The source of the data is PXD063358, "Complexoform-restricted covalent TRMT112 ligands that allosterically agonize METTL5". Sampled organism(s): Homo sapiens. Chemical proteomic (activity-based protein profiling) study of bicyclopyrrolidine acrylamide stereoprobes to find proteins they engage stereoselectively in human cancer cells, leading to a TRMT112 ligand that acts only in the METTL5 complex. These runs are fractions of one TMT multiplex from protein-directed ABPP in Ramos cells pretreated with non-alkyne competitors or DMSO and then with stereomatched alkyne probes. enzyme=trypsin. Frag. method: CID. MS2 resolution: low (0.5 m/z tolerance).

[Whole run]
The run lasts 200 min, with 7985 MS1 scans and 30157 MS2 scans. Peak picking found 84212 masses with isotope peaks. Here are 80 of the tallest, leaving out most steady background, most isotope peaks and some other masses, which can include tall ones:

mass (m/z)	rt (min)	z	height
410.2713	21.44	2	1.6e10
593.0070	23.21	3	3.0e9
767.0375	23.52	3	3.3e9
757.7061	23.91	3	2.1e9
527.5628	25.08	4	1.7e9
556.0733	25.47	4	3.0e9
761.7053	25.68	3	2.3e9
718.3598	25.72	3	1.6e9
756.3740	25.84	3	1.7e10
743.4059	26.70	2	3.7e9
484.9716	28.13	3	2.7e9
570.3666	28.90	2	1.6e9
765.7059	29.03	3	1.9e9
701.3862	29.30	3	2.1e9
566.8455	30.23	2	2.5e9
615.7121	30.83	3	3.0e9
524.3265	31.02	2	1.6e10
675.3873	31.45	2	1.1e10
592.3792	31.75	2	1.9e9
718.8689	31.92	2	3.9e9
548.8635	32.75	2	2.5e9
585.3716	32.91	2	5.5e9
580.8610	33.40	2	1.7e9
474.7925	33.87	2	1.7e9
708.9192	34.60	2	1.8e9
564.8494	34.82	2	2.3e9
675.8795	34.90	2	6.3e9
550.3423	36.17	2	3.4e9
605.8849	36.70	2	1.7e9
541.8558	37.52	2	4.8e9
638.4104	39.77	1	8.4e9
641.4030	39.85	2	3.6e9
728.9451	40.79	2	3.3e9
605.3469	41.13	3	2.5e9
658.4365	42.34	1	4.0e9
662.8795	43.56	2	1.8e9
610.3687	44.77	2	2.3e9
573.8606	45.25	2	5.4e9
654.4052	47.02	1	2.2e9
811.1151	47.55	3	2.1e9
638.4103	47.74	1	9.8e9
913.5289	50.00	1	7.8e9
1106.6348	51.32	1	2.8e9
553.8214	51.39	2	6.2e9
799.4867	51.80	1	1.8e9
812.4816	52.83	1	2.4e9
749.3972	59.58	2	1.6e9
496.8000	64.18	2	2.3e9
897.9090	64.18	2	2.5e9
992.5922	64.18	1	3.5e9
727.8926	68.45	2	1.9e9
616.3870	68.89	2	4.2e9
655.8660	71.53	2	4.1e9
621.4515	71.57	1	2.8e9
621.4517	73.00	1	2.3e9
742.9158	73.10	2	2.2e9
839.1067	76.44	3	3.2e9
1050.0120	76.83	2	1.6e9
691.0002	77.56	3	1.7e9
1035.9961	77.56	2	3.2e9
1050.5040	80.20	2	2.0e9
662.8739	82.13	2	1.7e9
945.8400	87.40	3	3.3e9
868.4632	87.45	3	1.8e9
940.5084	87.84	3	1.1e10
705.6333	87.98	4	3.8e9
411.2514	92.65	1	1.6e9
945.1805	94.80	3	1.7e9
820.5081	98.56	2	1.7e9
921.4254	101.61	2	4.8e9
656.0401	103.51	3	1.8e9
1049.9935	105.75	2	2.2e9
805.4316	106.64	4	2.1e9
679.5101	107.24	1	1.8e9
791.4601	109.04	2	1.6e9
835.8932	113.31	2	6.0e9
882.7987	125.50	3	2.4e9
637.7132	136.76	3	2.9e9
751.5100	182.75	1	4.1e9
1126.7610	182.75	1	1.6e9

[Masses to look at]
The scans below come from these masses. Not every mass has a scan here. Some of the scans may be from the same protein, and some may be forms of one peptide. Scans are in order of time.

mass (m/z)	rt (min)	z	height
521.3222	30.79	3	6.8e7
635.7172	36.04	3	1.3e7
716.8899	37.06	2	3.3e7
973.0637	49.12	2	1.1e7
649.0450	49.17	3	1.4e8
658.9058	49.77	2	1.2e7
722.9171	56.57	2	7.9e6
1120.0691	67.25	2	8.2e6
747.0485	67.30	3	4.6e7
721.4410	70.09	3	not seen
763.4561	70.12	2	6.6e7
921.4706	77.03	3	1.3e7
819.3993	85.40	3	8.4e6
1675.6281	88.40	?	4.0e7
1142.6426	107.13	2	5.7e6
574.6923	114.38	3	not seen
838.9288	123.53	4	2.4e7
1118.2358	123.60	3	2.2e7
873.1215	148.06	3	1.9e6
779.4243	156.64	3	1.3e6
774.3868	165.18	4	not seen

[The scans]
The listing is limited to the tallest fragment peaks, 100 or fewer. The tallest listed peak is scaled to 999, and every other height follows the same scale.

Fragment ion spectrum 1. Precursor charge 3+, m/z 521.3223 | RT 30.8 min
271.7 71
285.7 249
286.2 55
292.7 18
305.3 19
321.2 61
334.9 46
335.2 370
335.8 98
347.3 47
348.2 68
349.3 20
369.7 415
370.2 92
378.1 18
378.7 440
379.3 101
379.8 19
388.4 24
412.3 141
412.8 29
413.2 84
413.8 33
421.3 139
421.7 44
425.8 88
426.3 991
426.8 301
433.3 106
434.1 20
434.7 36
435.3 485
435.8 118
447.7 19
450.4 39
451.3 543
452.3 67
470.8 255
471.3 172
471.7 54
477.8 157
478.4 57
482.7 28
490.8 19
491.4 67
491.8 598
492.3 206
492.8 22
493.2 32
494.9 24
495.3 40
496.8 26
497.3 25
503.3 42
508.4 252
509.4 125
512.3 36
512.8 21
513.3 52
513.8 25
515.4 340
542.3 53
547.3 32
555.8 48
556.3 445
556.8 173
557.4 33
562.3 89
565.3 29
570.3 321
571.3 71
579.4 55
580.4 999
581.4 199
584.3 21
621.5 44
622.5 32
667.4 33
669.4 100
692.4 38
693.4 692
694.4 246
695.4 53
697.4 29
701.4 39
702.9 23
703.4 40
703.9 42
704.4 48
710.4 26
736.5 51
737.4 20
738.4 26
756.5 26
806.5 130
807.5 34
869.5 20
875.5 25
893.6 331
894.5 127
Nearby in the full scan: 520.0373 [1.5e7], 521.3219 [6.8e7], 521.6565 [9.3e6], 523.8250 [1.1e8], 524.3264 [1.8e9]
Peptide candidates:
- (tmtpro)-QHVSIIEK(tmtpro) | very strong
Protein: Lanosterol 14-alpha demethylase (CYP51A1, Q16850)
Marked peaks: 285.7 b_2(2+); 335.2 b_3(2+); 369.7 b_4-18(2+); 378.7 b_4(2+); 426.3 b_5-18(2+); 433.3 b_1; 434.1 b_1 M+1; 435.3 b_5(2+); 451.3 y_1; 452.3 y_1 M+1; 491.8 b_6(2+); 515.4 precursor-18(3+); 542.3 a_2; 556.3 b_7(2+); 562.3 y_2-18; 565.3 y_7(2+); 570.3 b_2; 571.3 b_2 M+1; 580.4 y_2; 581.4 y_2 M+1; 669.4 b_3; 693.4 y_3; 694.4 y_3 M+1; 756.5 b_4; 806.5 y_4; 807.5 y_4 M+1; 869.5 b_5; 893.6 y_5; 894.5 y_5 M+1

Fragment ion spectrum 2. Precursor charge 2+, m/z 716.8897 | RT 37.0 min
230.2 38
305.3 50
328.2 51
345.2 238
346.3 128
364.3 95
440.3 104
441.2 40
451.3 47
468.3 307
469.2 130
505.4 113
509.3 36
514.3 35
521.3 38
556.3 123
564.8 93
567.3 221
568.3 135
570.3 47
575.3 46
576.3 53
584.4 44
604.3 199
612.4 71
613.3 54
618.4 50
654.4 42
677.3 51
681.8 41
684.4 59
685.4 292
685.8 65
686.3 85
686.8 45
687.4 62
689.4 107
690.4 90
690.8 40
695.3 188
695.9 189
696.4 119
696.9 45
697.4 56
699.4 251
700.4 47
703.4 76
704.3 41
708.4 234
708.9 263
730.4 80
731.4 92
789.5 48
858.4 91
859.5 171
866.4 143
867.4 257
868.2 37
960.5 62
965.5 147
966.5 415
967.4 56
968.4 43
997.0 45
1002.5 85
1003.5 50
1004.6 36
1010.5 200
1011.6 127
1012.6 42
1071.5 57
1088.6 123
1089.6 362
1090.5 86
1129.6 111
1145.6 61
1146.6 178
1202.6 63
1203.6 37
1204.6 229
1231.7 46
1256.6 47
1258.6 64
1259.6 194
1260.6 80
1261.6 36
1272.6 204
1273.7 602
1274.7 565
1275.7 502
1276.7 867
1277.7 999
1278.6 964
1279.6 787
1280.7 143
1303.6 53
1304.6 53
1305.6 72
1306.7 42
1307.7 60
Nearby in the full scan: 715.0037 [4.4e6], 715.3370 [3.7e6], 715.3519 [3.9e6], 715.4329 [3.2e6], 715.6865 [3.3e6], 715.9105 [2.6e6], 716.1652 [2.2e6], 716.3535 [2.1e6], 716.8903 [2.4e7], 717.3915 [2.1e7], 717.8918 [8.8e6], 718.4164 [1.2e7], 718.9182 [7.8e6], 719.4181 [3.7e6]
Peptide candidates:
- (tmtpro)-YVYQTEGIR | strong
Protein: Solute carrier family 25 member 33 (SLC25A33, Q9BSK2)
Marked peaks: 328.2 y_3-17; 345.2 y_3; 440.3 a_1; 468.3 b_1; 469.2 b_1 M+1; 567.3 b_2; 575.3 y_5; 685.4 y_6-18; 703.4 y_6; 704.3 y_6 M+1; 730.4 b_3; 858.4 b_4; 866.4 y_7; 965.5 y_8; 1071.5 b_6-17; 1088.6 b_6; 1145.6 b_7; 1258.6 b_8

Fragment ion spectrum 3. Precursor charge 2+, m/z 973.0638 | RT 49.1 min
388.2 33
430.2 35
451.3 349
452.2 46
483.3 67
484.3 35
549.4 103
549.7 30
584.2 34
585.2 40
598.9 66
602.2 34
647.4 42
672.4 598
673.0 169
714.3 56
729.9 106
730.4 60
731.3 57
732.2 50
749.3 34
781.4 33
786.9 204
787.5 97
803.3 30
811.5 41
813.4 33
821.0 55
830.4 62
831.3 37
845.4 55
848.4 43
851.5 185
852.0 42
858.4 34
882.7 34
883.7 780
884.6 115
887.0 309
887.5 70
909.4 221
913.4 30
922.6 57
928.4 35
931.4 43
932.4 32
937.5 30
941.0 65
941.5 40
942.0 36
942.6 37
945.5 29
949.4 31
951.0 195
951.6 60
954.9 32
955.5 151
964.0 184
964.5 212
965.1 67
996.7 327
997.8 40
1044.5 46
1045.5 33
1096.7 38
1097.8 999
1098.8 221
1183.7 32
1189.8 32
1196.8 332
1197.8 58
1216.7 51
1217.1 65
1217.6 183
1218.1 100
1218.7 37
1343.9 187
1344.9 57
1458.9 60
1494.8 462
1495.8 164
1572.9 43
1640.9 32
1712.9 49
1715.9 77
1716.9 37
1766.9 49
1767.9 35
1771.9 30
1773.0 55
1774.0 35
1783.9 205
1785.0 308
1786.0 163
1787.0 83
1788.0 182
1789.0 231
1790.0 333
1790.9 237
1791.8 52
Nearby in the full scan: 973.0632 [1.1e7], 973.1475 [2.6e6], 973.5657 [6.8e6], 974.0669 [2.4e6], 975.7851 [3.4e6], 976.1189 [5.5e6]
Peptide candidates:
- TAAENDFVTLK(tmtpro)K(tmtpro) | very strong
Protein: Keratin, type II cytoskeletal 2 epidermal (KRT2, P35908) (or a close relative), a common contaminant
Marked peaks: 451.3 y_1; 452.2 y_1 M+1; 584.2 b_6-18; 585.2 b_6-17; 602.2 b_6; 672.4 y_6(2+); 729.9 y_7(2+); 749.3 b_7; 786.9 y_8(2+); 830.4 b_8-18; 848.4 b_8; 851.5 y_9(2+); 883.7 y_2; 884.6 y_2 M+1; 887.0 y_10(2+); 922.6 y_11(2+); 931.4 b_9-18; 949.4 b_9; 964.0 precursor-18(2+); 996.7 y_3; 997.8 y_3 M+1; 1044.5 b_10-18; 1097.8 y_4; 1098.8 y_4 M+1; 1196.8 y_5; 1197.8 y_5 M+1; 1343.9 y_6; 1344.9 y_6 M+1; 1458.9 y_7; 1494.8 b_11; 1495.8 b_11 M+1; 1572.9 y_8; 1773.0 y_10; 1774.0 y_10 M+1

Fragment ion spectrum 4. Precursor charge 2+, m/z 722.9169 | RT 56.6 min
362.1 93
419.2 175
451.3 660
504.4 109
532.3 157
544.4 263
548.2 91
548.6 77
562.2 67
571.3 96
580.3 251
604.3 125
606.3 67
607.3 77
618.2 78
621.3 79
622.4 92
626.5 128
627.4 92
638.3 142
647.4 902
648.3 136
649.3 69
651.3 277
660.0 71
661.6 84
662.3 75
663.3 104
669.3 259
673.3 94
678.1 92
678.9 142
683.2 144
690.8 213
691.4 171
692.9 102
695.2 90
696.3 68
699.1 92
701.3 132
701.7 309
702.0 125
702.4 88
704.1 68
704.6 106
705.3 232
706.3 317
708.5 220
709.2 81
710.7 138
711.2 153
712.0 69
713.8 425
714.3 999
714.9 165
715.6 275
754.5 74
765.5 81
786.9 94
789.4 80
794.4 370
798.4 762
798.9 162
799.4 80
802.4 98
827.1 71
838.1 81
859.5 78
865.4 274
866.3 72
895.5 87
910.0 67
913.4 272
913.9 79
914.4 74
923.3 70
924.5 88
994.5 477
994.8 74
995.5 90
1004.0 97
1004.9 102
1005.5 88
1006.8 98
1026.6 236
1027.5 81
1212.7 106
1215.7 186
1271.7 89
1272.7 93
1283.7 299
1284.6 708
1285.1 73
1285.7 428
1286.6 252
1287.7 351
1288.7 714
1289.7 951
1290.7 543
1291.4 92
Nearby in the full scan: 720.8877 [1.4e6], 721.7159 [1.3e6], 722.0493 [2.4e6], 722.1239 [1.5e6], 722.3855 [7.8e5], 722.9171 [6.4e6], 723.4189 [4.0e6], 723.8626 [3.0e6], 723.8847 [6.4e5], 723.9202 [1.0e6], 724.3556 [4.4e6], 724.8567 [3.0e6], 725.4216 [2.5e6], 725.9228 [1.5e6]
Peptide candidates:
- (tmtpro)-QDFVAEK(tmtpro) | weak
Protein: Cilia- and flagella-associated protein 53 (CFAP53, Q96M91), if the peptide is right
Marked peaks: 451.3 y_1; 548.2 b_2; 580.3 y_2; 651.3 y_3; 695.2 b_3; 714.3 precursor-18(2+); 794.4 b_4; 865.4 b_5; 866.3 b_5 M+1; 994.5 b_6

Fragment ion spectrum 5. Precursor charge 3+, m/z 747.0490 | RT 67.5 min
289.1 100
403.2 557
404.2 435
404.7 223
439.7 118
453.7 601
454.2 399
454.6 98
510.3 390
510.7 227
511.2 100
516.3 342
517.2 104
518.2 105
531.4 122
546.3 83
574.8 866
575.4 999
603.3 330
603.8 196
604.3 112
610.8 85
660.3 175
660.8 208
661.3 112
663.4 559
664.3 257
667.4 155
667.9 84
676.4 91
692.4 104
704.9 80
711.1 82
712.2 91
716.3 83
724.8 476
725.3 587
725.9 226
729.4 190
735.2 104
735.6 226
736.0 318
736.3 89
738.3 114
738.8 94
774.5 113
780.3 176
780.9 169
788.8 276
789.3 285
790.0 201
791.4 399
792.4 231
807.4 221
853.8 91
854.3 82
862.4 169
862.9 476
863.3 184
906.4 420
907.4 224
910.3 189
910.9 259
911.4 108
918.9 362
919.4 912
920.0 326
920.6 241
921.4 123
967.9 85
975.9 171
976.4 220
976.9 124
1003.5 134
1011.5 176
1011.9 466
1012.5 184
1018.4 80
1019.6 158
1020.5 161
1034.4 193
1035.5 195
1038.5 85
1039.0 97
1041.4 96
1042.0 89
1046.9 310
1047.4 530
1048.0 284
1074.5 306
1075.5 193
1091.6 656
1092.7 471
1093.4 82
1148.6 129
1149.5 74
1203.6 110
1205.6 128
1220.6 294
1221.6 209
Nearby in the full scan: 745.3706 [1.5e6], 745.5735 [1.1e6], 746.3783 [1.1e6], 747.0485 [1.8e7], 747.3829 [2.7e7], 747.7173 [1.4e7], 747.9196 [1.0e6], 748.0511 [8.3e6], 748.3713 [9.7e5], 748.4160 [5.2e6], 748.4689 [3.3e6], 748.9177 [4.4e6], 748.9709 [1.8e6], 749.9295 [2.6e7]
Peptide candidates:
- (tmtpro)-AEC(cam)VQSLLELGMDSNLR | strong
Protein: Ankyrin repeat domain-containing protein 55 (ANKRD55, Q3KP44)
Marked peaks: 453.7 y_8(2+); 574.8 y_10(2+); 603.3 b_8(2+); 667.9 b_9(2+); 724.8 b_10(2+); 735.2 y_6; 919.4 b_14(2+); 976.4 b_15(2+); 1034.4 y_9; 1205.6 b_8

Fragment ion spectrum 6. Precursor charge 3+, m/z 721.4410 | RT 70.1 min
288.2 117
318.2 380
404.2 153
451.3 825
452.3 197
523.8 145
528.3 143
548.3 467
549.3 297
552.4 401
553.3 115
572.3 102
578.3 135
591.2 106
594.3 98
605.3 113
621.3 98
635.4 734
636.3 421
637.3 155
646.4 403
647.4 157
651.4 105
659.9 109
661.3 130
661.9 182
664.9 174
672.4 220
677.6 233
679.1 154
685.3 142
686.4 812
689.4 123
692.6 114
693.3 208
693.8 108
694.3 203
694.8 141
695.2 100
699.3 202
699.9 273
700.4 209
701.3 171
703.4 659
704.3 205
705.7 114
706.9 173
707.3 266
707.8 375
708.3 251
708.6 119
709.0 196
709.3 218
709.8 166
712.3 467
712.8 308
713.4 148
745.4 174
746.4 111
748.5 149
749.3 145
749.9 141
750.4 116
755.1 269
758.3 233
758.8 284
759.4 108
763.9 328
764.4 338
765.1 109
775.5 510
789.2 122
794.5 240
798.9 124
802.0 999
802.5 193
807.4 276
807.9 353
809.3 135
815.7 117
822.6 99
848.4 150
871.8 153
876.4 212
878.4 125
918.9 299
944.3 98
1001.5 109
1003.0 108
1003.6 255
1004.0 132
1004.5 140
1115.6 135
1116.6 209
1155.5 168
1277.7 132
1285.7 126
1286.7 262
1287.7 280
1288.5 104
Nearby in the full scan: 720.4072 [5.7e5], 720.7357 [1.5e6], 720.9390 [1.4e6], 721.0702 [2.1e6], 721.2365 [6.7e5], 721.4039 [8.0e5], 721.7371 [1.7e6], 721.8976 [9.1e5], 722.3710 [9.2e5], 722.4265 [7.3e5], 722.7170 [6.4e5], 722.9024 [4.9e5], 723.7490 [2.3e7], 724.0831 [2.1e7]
Peptide candidates:
- (tmtpro)-DLLGASGLM(ox)LLLPPK(tmtpro) | very strong
Protein: Germinal-center associated nuclear protein (MCM3AP, O60318)
Marked peaks: 451.3 y_1; 452.3 y_1 M+1; 548.3 y_2; 646.4 b_3 or b_10(2+); 651.4 y_9(2+); 703.4 b_4; 704.3 b_4 M+1; 807.9 b_13(2+); 815.7 y_13(2+)

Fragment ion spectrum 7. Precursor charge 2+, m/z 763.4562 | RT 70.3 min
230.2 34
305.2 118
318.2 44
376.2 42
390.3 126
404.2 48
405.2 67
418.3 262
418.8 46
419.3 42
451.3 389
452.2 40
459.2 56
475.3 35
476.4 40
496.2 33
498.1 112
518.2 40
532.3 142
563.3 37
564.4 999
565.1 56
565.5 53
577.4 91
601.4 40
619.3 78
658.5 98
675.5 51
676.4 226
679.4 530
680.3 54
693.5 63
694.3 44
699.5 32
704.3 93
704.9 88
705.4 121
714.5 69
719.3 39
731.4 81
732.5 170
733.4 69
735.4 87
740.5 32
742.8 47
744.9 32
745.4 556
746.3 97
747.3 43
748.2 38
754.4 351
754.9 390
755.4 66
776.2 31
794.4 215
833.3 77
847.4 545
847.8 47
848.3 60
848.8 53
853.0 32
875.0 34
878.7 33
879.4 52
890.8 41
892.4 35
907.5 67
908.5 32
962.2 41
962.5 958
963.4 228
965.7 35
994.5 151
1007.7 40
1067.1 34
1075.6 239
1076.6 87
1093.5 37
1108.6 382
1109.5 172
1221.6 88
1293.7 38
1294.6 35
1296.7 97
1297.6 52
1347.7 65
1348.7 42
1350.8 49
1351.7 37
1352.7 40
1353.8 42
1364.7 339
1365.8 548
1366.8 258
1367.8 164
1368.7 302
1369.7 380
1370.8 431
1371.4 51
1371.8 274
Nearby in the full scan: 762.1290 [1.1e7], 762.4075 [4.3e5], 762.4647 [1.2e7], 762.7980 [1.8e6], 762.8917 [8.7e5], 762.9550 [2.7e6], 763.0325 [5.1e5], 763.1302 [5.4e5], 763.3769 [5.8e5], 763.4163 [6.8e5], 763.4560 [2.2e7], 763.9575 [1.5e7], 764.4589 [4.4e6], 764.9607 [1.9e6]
Peptide candidates:
- (tmtpro)-LNSIDDLK(tmtpro) | weak
- (tmtpro)-LNISDDLK(tmtpro) | very weak
These differ by one swap of neighbours.
Marked peaks for the leading candidate: 390.3 a_1; 418.3 b_1; 451.3 y_1; 452.2 y_1 M+1; 532.3 b_2; 564.4 y_2; 601.4 b_3-18; 619.3 b_3; 679.4 y_3; 680.3 y_3 M+1; 714.5 b_4-18; 732.5 b_4; 733.4 b_4 M+1; 754.4 precursor-18(2+); 794.4 y_4; 847.4 b_5; 907.5 y_5; 908.5 y_5 M+1; 962.5 b_6; 963.4 b_6 M+1; 994.5 y_6; 1075.6 b_7; 1076.6 b_7 M+1; 1108.6 y_7; 1109.5 y_7 M+1

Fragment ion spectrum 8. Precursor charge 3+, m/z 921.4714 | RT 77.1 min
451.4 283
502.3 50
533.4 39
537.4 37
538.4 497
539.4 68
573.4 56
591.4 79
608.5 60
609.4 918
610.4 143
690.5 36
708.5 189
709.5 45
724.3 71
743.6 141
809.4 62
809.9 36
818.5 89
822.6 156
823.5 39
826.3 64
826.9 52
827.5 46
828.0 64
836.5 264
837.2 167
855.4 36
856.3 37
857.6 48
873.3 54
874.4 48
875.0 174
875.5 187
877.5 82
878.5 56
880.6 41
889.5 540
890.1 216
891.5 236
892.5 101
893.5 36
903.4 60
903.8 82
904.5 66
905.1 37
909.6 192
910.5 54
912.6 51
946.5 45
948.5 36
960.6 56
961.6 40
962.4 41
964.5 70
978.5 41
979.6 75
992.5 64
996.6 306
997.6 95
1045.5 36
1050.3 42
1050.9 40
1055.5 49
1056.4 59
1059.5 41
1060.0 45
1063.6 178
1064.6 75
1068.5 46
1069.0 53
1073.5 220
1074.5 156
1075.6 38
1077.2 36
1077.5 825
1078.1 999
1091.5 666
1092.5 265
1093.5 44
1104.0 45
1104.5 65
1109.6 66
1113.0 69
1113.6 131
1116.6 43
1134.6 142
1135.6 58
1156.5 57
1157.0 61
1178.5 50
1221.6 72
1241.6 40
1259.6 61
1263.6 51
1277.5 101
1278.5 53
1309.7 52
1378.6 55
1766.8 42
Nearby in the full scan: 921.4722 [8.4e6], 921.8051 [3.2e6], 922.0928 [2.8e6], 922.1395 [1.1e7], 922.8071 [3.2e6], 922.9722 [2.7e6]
Peptide candidates:
- MSGDLSSNVTVSVTSSTISSNVASK(tmtpro) | very strong
Protein: Keratin, type II cytoskeletal 2 epidermal (KRT2, P35908) (or a close relative), a common contaminant
Marked peaks: 451.4 y_1; 538.4 y_2; 539.4 y_2 M+1; 609.4 y_3; 610.4 y_3 M+1; 708.5 y_4; 709.5 y_4 M+1; 743.6 y_12(2+); 818.5 b_17-18(2+); 822.6 y_5; 823.5 y_5 M+1; 836.5 y_14(2+); 875.0 b_18-18(2+); 891.5 b_9; 892.5 b_9 M+1; 909.6 y_6; 910.5 y_6 M+1; 979.6 y_7-17; 992.5 b_10; 996.6 y_7; 997.6 y_7 M+1; 1063.6 a_11; 1073.5 b_11-18; 1077.5 b_22(2+); 1091.5 b_11; 1092.5 b_11 M+1; 1109.6 y_8; 1178.5 b_12; 1259.6 b_13-18; 1277.5 b_13; 1278.5 b_13 M+1; 1378.6 b_14; 1766.8 b_18

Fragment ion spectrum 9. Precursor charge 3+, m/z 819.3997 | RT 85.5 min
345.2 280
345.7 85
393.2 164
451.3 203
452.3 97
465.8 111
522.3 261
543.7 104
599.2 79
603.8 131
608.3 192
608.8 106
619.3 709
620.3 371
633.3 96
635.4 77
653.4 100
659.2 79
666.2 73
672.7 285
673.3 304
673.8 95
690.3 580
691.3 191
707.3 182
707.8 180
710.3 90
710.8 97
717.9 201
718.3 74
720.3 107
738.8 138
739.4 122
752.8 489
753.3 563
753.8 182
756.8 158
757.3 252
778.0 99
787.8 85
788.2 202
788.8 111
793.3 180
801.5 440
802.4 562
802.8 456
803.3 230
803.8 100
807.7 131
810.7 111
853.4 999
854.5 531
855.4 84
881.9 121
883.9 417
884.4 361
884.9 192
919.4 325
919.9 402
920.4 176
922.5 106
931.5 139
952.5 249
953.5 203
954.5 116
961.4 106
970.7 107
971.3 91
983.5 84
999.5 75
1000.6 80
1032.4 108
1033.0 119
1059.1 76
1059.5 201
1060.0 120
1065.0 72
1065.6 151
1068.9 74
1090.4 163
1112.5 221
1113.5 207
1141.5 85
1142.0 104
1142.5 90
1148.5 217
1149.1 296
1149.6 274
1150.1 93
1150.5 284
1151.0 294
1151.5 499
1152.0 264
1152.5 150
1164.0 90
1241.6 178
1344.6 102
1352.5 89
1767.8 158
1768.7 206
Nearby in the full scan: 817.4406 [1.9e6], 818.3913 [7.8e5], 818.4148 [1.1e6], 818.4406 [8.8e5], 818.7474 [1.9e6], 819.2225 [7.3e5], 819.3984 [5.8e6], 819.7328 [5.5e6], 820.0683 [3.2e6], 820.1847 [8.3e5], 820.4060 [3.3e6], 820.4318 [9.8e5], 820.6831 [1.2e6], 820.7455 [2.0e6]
Peptide candidates:
- (tmtpro)-RLDYFSEEC(cam)VYAPEAFR | very strong
Protein: Cytoplasmic tRNA 2-thiolation protein 1 (CTU1, Q7Z7A3)
Marked peaks: 345.2 b_3(2+); 393.2 y_3; 522.3 y_4; 608.3 b_7(2+); 619.3 y_5; 620.3 y_5 M+1; 673.3 b_8(2+); 690.3 y_6; 691.3 y_6 M+1; 753.3 b_9(2+); 802.4 b_10(2+); 853.4 y_7; 854.5 y_7 M+1; 883.9 b_11(2+); 919.9 b_12(2+); 952.5 y_8; 999.5 b_5; 1033.0 b_14(2+); 1059.1 b_15-18(2+); 1112.5 y_9; 1142.0 b_16(2+); 1241.6 y_10; 1344.6 b_8; 1767.8 y_14; 1768.7 y_14 M+1

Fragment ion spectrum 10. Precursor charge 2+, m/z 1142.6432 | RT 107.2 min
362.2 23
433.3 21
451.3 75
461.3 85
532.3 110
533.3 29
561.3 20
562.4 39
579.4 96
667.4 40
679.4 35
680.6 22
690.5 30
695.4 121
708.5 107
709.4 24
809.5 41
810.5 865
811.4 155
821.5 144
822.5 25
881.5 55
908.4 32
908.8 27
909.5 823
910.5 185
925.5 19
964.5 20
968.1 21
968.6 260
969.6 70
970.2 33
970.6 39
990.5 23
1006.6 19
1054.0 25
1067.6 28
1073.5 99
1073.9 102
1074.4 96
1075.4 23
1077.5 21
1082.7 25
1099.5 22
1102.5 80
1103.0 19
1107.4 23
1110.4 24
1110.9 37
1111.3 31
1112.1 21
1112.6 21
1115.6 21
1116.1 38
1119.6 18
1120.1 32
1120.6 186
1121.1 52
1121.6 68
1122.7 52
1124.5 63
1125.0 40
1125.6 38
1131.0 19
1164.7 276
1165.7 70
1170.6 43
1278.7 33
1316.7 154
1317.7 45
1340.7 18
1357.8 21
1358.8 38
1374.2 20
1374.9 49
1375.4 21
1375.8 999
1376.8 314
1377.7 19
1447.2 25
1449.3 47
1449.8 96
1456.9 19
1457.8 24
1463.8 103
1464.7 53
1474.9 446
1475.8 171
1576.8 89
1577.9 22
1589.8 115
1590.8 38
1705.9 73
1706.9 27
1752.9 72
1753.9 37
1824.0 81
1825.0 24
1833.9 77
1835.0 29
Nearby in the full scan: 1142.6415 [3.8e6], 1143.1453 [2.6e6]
Peptide candidates:
- (tmtpro)-GVAYDVPNPVFLEQK(tmtpro) | very strong
Protein: Lanosterol 14-alpha demethylase (CYP51A1, Q16850)
Marked peaks: 362.2 b_1; 451.3 y_1; 461.3 b_2; 532.3 b_3; 533.3 b_3 M+1; 562.4 y_2-17; 579.4 y_2; 667.4 a_4; 690.5 y_3-18; 695.4 b_4; 708.5 y_3; 709.4 y_3 M+1; 810.5 b_5; 811.4 b_5 M+1; 821.5 y_4; 822.5 y_4 M+1; 881.5 a_6; 909.5 b_6; 910.5 b_6 M+1; 968.6 y_5; 969.6 y_5 M+1; 1006.6 b_7; 1067.6 y_6; 1102.5 b_8-18; 1120.6 b_8; 1164.7 y_7; 1165.7 y_7 M+1; 1278.7 y_8; 1316.7 b_10; 1317.7 b_10 M+1; 1357.8 y_9-18; 1358.8 y_9-17; 1375.8 y_9; 1376.8 y_9 M+1; 1456.9 y_10-18; 1457.8 y_10-17; 1463.8 b_11; 1464.7 b_11 M+1; 1474.9 y_10; 1475.8 y_10 M+1; 1576.8 b_12; 1577.9 b_12 M+1; 1589.8 y_11; 1590.8 y_11 M+1; 1705.9 b_13; 1706.9 b_13 M+1; 1752.9 y_12; 1753.9 y_12 M+1; 1824.0 y_13; 1825.0 y_13 M+1; 1833.9 b_14; 1835.0 b_14 M+1

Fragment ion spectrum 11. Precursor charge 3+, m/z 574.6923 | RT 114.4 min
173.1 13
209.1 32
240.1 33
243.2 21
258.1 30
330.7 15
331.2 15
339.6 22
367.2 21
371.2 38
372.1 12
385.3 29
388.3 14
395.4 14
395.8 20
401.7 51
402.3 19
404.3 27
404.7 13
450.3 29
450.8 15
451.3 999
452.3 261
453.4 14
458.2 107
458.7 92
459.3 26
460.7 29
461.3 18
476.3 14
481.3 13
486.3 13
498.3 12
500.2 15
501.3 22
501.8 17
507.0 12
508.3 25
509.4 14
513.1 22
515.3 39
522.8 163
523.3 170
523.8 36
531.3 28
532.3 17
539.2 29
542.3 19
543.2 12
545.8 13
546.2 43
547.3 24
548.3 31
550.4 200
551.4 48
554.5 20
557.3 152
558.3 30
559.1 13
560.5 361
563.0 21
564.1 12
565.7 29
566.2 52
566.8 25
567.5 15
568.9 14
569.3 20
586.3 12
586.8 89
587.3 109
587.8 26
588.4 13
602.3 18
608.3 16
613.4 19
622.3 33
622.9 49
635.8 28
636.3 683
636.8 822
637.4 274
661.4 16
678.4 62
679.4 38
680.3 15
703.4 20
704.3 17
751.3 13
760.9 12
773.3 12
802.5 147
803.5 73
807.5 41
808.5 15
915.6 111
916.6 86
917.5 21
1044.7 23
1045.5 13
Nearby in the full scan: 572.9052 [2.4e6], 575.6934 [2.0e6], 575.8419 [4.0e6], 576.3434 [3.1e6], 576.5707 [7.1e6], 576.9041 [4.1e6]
Peptide candidates:
- (tmtpro)-IVDAVIEQVK(tmtpro) | very strong
Protein: A-kinase anchor protein 13 (AKAP13, Q12802)
Marked peaks: 401.7 b_5(2+); 404.3 y_4(2+); 451.3 y_1; 452.3 y_1 M+1; 458.2 b_6(2+); 460.7 y_5(2+); 523.3 b_7(2+); 550.4 y_2; 551.4 y_2 M+1; 587.3 b_8(2+); 636.8 b_9(2+); 678.4 y_3; 802.5 b_5; 803.5 b_5 M+1; 807.5 y_4; 808.5 y_4 M+1; 915.6 b_6; 1044.7 b_7; 1045.5 b_7 M+1

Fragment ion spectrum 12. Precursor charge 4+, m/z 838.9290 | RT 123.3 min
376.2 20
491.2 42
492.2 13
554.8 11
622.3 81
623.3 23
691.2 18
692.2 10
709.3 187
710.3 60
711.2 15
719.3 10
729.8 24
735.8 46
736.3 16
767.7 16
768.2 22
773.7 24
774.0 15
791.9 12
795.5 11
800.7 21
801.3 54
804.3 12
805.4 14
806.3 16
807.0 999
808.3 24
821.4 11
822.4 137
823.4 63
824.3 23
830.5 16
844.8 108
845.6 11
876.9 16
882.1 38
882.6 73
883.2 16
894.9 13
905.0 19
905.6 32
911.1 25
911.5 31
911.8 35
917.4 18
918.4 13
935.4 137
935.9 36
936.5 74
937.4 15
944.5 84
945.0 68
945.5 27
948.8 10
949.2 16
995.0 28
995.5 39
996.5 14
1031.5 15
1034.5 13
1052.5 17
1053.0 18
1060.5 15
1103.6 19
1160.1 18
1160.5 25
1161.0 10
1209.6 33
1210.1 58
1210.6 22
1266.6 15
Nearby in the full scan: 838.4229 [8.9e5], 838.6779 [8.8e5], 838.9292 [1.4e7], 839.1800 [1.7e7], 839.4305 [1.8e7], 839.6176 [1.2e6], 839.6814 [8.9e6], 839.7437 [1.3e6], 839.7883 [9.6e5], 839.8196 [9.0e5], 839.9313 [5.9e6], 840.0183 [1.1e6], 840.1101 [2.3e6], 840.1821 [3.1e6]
Peptide candidates:
- (tmtpro)-VLYDAEISQIHQSVTDTNVILSMDNSR | very strong
Protein: Keratin, type II cytoskeletal 2 epidermal (KRT2, P35908) (or a close relative), a common contaminant
Marked peaks: 376.2 y_3; 491.2 y_4; 492.2 y_4 M+1; 622.3 y_5; 623.3 y_5 M+1; 709.3 y_6; 710.3 y_6 M+1; 807.0 b_19(3+); 822.4 y_7; 823.4 y_7 M+1; 935.4 y_8; 944.5 b_14(2+); 995.0 b_15(2+); 995.5 b_6; 996.5 b_6 M+1; 1209.6 b_19(2+)

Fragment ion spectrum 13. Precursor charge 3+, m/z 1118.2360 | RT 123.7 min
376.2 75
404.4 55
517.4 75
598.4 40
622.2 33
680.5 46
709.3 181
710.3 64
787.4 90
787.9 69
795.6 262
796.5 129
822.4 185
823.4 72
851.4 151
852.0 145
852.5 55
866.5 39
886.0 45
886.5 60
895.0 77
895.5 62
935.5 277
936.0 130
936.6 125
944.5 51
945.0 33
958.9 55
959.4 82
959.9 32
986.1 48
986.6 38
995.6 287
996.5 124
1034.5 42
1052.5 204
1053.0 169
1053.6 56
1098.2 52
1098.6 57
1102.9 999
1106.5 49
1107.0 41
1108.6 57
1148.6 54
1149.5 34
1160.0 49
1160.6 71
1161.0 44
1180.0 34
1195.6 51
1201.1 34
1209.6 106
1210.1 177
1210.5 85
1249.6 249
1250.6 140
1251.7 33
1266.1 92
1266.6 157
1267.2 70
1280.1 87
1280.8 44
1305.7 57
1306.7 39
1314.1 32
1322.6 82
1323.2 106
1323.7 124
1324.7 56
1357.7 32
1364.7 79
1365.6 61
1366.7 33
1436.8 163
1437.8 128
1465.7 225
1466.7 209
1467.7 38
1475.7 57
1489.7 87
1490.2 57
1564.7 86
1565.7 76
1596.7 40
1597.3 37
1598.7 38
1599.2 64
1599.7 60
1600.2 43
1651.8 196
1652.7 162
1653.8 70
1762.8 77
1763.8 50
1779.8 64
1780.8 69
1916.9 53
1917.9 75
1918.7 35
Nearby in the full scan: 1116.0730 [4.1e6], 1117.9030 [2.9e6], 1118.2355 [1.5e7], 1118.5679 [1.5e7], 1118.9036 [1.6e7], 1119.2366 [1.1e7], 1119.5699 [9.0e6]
Same neutral mass as scan 12, in a different charge state and at about the same time. Recurring here: that scan's b_6, b_14(2+), b_19(2+), y_3, y_5, y_6, y_7 and y_8.
Peptide candidates:
- (tmtpro)-VLYDAEISQIHQSVTDTNVILSMDNSR | very strong
Protein: Keratin, type II cytoskeletal 2 epidermal (KRT2, P35908) (or a close relative), a common contaminant
Marked peaks: 376.2 y_3; 404.4 b_1; 517.4 b_2; 622.2 y_5; 680.5 b_3; 709.3 y_6; 710.3 y_6 M+1; 787.4 b_11(2+); 795.6 b_4; 796.5 b_4 M+1; 822.4 y_7; 823.4 y_7 M+1; 851.4 b_12(2+); 866.5 b_5; 895.0 b_13(2+); 935.5 y_8; 944.5 b_14(2+); 959.4 y_17(2+); 995.6 b_6; 996.5 b_6 M+1; 1034.5 y_9; 1052.5 b_16(2+); 1102.9 b_17(2+); 1108.6 b_7; 1148.6 y_10; 1149.5 y_10 M+1; 1160.0 b_18(2+); 1195.6 b_8; 1210.1 b_19(2+); 1249.6 y_11; 1250.6 y_11 M+1; 1266.6 b_20(2+); 1280.1 y_23(2+); 1305.7 b_9-18; 1322.6 b_21(2+); 1323.7 b_9; 1324.7 b_9 M+1; 1364.7 y_12; 1365.6 y_12 M+1; 1436.8 b_10; 1437.8 b_10 M+1; 1465.7 y_13; 1466.7 y_13 M+1; 1489.7 b_24(2+); 1564.7 y_14; 1565.7 y_14 M+1; 1651.8 y_15; 1652.7 y_15 M+1; 1762.8 y_16-17; 1763.8 y_16-17 M+1; 1779.8 y_16; 1780.8 y_16 M+1; 1916.9 y_17; 1917.9 y_17 M+1

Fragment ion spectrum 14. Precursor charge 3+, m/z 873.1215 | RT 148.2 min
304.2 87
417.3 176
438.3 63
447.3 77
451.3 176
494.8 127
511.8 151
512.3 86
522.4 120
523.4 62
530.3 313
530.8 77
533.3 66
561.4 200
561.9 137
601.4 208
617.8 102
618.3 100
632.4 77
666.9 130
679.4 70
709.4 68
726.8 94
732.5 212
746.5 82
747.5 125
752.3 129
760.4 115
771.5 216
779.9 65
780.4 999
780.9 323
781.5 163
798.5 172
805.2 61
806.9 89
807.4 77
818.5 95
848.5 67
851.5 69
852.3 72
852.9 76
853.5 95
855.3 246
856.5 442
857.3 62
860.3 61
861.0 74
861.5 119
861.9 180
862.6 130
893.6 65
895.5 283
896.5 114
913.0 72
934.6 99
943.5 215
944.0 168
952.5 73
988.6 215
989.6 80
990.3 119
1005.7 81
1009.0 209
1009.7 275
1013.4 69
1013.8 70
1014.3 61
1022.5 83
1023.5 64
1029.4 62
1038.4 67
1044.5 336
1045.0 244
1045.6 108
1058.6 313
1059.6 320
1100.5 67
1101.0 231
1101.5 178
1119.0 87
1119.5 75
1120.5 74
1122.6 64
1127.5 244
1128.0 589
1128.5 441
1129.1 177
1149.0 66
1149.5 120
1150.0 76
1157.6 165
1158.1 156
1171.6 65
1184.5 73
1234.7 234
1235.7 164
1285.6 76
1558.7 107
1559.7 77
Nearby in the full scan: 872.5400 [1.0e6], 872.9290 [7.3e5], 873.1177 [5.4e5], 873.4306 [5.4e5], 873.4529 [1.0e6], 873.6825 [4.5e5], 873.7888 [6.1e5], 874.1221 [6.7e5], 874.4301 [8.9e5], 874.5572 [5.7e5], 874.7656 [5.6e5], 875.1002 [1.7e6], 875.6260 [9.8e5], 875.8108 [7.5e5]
Peptide candidates:
- (tmtpro)-DIVDAGLAGDTNLYYMALIER | very strong
Protein: THO complex subunit 5 (THOC5, Q13769)
Marked peaks: 304.2 y_2; 417.3 y_3; 530.3 y_4; 533.3 b_2; 601.4 y_5; 632.4 b_3; 666.9 b_11(2+); 732.5 y_6; 747.5 b_4; 779.9 y_13(2+); 818.5 b_5; 852.9 b_14-18(2+); 861.9 b_14(2+); 895.5 y_7; 896.5 y_7 M+1; 934.6 b_15-18(2+); 943.5 b_15(2+); 988.6 b_7; 989.6 b_7 M+1; 1009.0 b_16(2+); 1044.5 b_17(2+); 1058.6 y_8; 1059.6 b_8; 1101.0 b_18(2+); 1157.6 b_19(2+); 1171.6 y_9; 1285.6 y_10; 1558.7 y_13

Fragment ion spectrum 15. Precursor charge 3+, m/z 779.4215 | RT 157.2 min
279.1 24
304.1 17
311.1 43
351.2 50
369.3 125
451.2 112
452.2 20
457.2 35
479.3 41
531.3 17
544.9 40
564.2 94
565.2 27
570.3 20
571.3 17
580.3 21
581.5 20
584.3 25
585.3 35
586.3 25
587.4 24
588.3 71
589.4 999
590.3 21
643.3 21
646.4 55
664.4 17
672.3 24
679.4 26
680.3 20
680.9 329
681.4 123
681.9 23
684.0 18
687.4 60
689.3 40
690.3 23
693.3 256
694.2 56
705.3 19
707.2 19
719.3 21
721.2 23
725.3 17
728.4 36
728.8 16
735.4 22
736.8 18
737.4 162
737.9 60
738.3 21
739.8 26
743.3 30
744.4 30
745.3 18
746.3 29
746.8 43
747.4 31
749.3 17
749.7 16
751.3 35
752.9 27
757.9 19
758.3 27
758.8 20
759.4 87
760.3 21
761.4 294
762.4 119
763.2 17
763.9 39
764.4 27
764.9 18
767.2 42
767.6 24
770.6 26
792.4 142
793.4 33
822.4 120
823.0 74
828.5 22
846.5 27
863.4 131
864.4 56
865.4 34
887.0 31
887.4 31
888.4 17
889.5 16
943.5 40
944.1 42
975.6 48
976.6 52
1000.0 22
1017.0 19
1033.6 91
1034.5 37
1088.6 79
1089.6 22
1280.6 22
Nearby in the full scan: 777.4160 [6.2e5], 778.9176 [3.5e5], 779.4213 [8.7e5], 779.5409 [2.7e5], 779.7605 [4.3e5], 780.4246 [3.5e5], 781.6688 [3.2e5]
Peptide candidates:
- (tmtpro)-ELVLSELSQGLAVELM(ox)ER | strong
Protein: Germinal-center associated nuclear protein (MCM3AP, O60318)
Marked peaks: 451.2 y_3; 452.2 y_3 M+1; 564.2 y_4; 565.2 y_4 M+1; 646.4 b_3; 680.9 b_10(2+); 693.3 y_5; 694.2 y_5 M+1; 759.4 b_4; 760.3 b_4 M+1; 792.4 y_6; 793.4 y_6 M+1; 822.4 b_13(2+); 828.5 b_5-18; 846.5 b_5; 863.4 y_7; 864.4 y_7 M+1; 975.6 b_6; 976.6 y_8; 1033.6 y_9; 1034.5 y_9 M+1; 1088.6 b_7; 1089.6 b_7 M+1

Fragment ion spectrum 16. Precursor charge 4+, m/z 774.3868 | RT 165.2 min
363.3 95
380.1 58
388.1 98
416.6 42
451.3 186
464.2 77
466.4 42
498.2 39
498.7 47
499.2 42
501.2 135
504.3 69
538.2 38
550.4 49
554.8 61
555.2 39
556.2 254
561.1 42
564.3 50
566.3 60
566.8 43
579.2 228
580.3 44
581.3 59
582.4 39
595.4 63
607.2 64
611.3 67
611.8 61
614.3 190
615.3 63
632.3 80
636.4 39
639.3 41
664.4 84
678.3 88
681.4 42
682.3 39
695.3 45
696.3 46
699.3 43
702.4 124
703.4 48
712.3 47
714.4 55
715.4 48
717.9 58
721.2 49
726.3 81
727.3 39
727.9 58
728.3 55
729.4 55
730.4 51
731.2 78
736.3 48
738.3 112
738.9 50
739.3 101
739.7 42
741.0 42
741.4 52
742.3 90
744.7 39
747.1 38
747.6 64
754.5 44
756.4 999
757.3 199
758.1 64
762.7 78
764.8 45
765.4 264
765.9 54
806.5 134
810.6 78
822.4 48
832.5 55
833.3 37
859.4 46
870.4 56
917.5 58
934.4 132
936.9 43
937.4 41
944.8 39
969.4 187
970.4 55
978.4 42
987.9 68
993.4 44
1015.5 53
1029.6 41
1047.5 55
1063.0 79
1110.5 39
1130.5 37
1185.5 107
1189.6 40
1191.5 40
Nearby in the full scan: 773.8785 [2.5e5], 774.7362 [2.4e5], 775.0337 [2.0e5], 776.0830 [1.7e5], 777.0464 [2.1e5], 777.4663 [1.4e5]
Peptide candidates:
- (tmtpro)-GVELEYILETWSHLDEDQQELSR at M+1 | moderate
Protein: Nesprin-1 (SYNE1, Q8NF91), if the peptide is right
Marked peaks: 504.3 y_4; 614.3 y_5-18; 632.3 y_5; 742.3 y_6-18; 832.5 b_5; 833.3 b_5 M+1

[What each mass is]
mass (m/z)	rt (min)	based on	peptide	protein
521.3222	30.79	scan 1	(tmtpro)-QHVSIIEK(tmtpro)	CYP51A1
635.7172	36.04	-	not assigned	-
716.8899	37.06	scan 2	(tmtpro)-YVYQTEGIR	SLC25A33
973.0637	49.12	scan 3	TAAENDFVTLK(tmtpro)K(tmtpro)	KRT2 (or a close relative), a contaminant
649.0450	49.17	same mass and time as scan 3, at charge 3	TAAENDFVTLK(tmtpro)K(tmtpro)	KRT2 (or a close relative), a contaminant
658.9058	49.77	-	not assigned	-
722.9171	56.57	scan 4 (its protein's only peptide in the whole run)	(tmtpro)-QDFVAEK(tmtpro) (uncertain)	CFAP53, if the peptide is right (rests on one peptide)
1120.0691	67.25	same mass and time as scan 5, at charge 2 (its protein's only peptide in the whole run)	(tmtpro)-AEC(cam)VQSLLELGMDSNLR	ANKRD55 (rests on one peptide)
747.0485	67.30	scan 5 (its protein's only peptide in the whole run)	(tmtpro)-AEC(cam)VQSLLELGMDSNLR	ANKRD55 (rests on one peptide)
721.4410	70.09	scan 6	(tmtpro)-DLLGASGLM(ox)LLLPPK(tmtpro)	MCM3AP
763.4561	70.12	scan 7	(tmtpro)-LNSIDDLK(tmtpro) (only a guess)	-
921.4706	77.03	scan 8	MSGDLSSNVTVSVTSSTISSNVASK(tmtpro)	KRT2 (or a close relative), a contaminant
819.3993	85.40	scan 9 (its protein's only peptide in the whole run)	(tmtpro)-RLDYFSEEC(cam)VYAPEAFR	CTU1 (rests on one peptide)
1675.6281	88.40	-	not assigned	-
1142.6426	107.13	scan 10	(tmtpro)-GVAYDVPNPVFLEQK(tmtpro)	CYP51A1
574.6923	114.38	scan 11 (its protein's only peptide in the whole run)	(tmtpro)-IVDAVIEQVK(tmtpro)	AKAP13 (rests on one peptide)
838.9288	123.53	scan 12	(tmtpro)-VLYDAEISQIHQSVTDTNVILSMDNSR	KRT2 (or a close relative), a contaminant
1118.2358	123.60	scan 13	(tmtpro)-VLYDAEISQIHQSVTDTNVILSMDNSR	KRT2 (or a close relative), a contaminant
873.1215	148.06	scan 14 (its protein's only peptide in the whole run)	(tmtpro)-DIVDAGLAGDTNLYYMALIER	THOC5 (rests on one peptide)
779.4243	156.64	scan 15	(tmtpro)-ELVLSELSQGLAVELM(ox)ER	MCM3AP
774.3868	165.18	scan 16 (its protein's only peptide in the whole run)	(tmtpro)-GVELEYILETWSHLDEDQQELSR at M+1 (uncertain)	SYNE1, if the peptide is right (rests on one peptide)

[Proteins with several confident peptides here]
- Scans 1 and 10: 2 peptides of Lanosterol 14-alpha demethylase (CYP51A1, Q16850). These scans cover residues 148-162 and 176-183 of its 509 residues.
- Scans 3, 8, 12 and 13: 3 peptides of Keratin, type II cytoskeletal 2 epidermal (KRT2, P35908), a common contaminant. These scans cover residues 276-287, 315-341 and 491-515 of its 639 residues.
- Scans 6 and 15: 2 peptides of Germinal-center associated nuclear protein (MCM3AP, O60318). These scans cover residues 1162-1179 and 1449-1463 of its 1980 residues.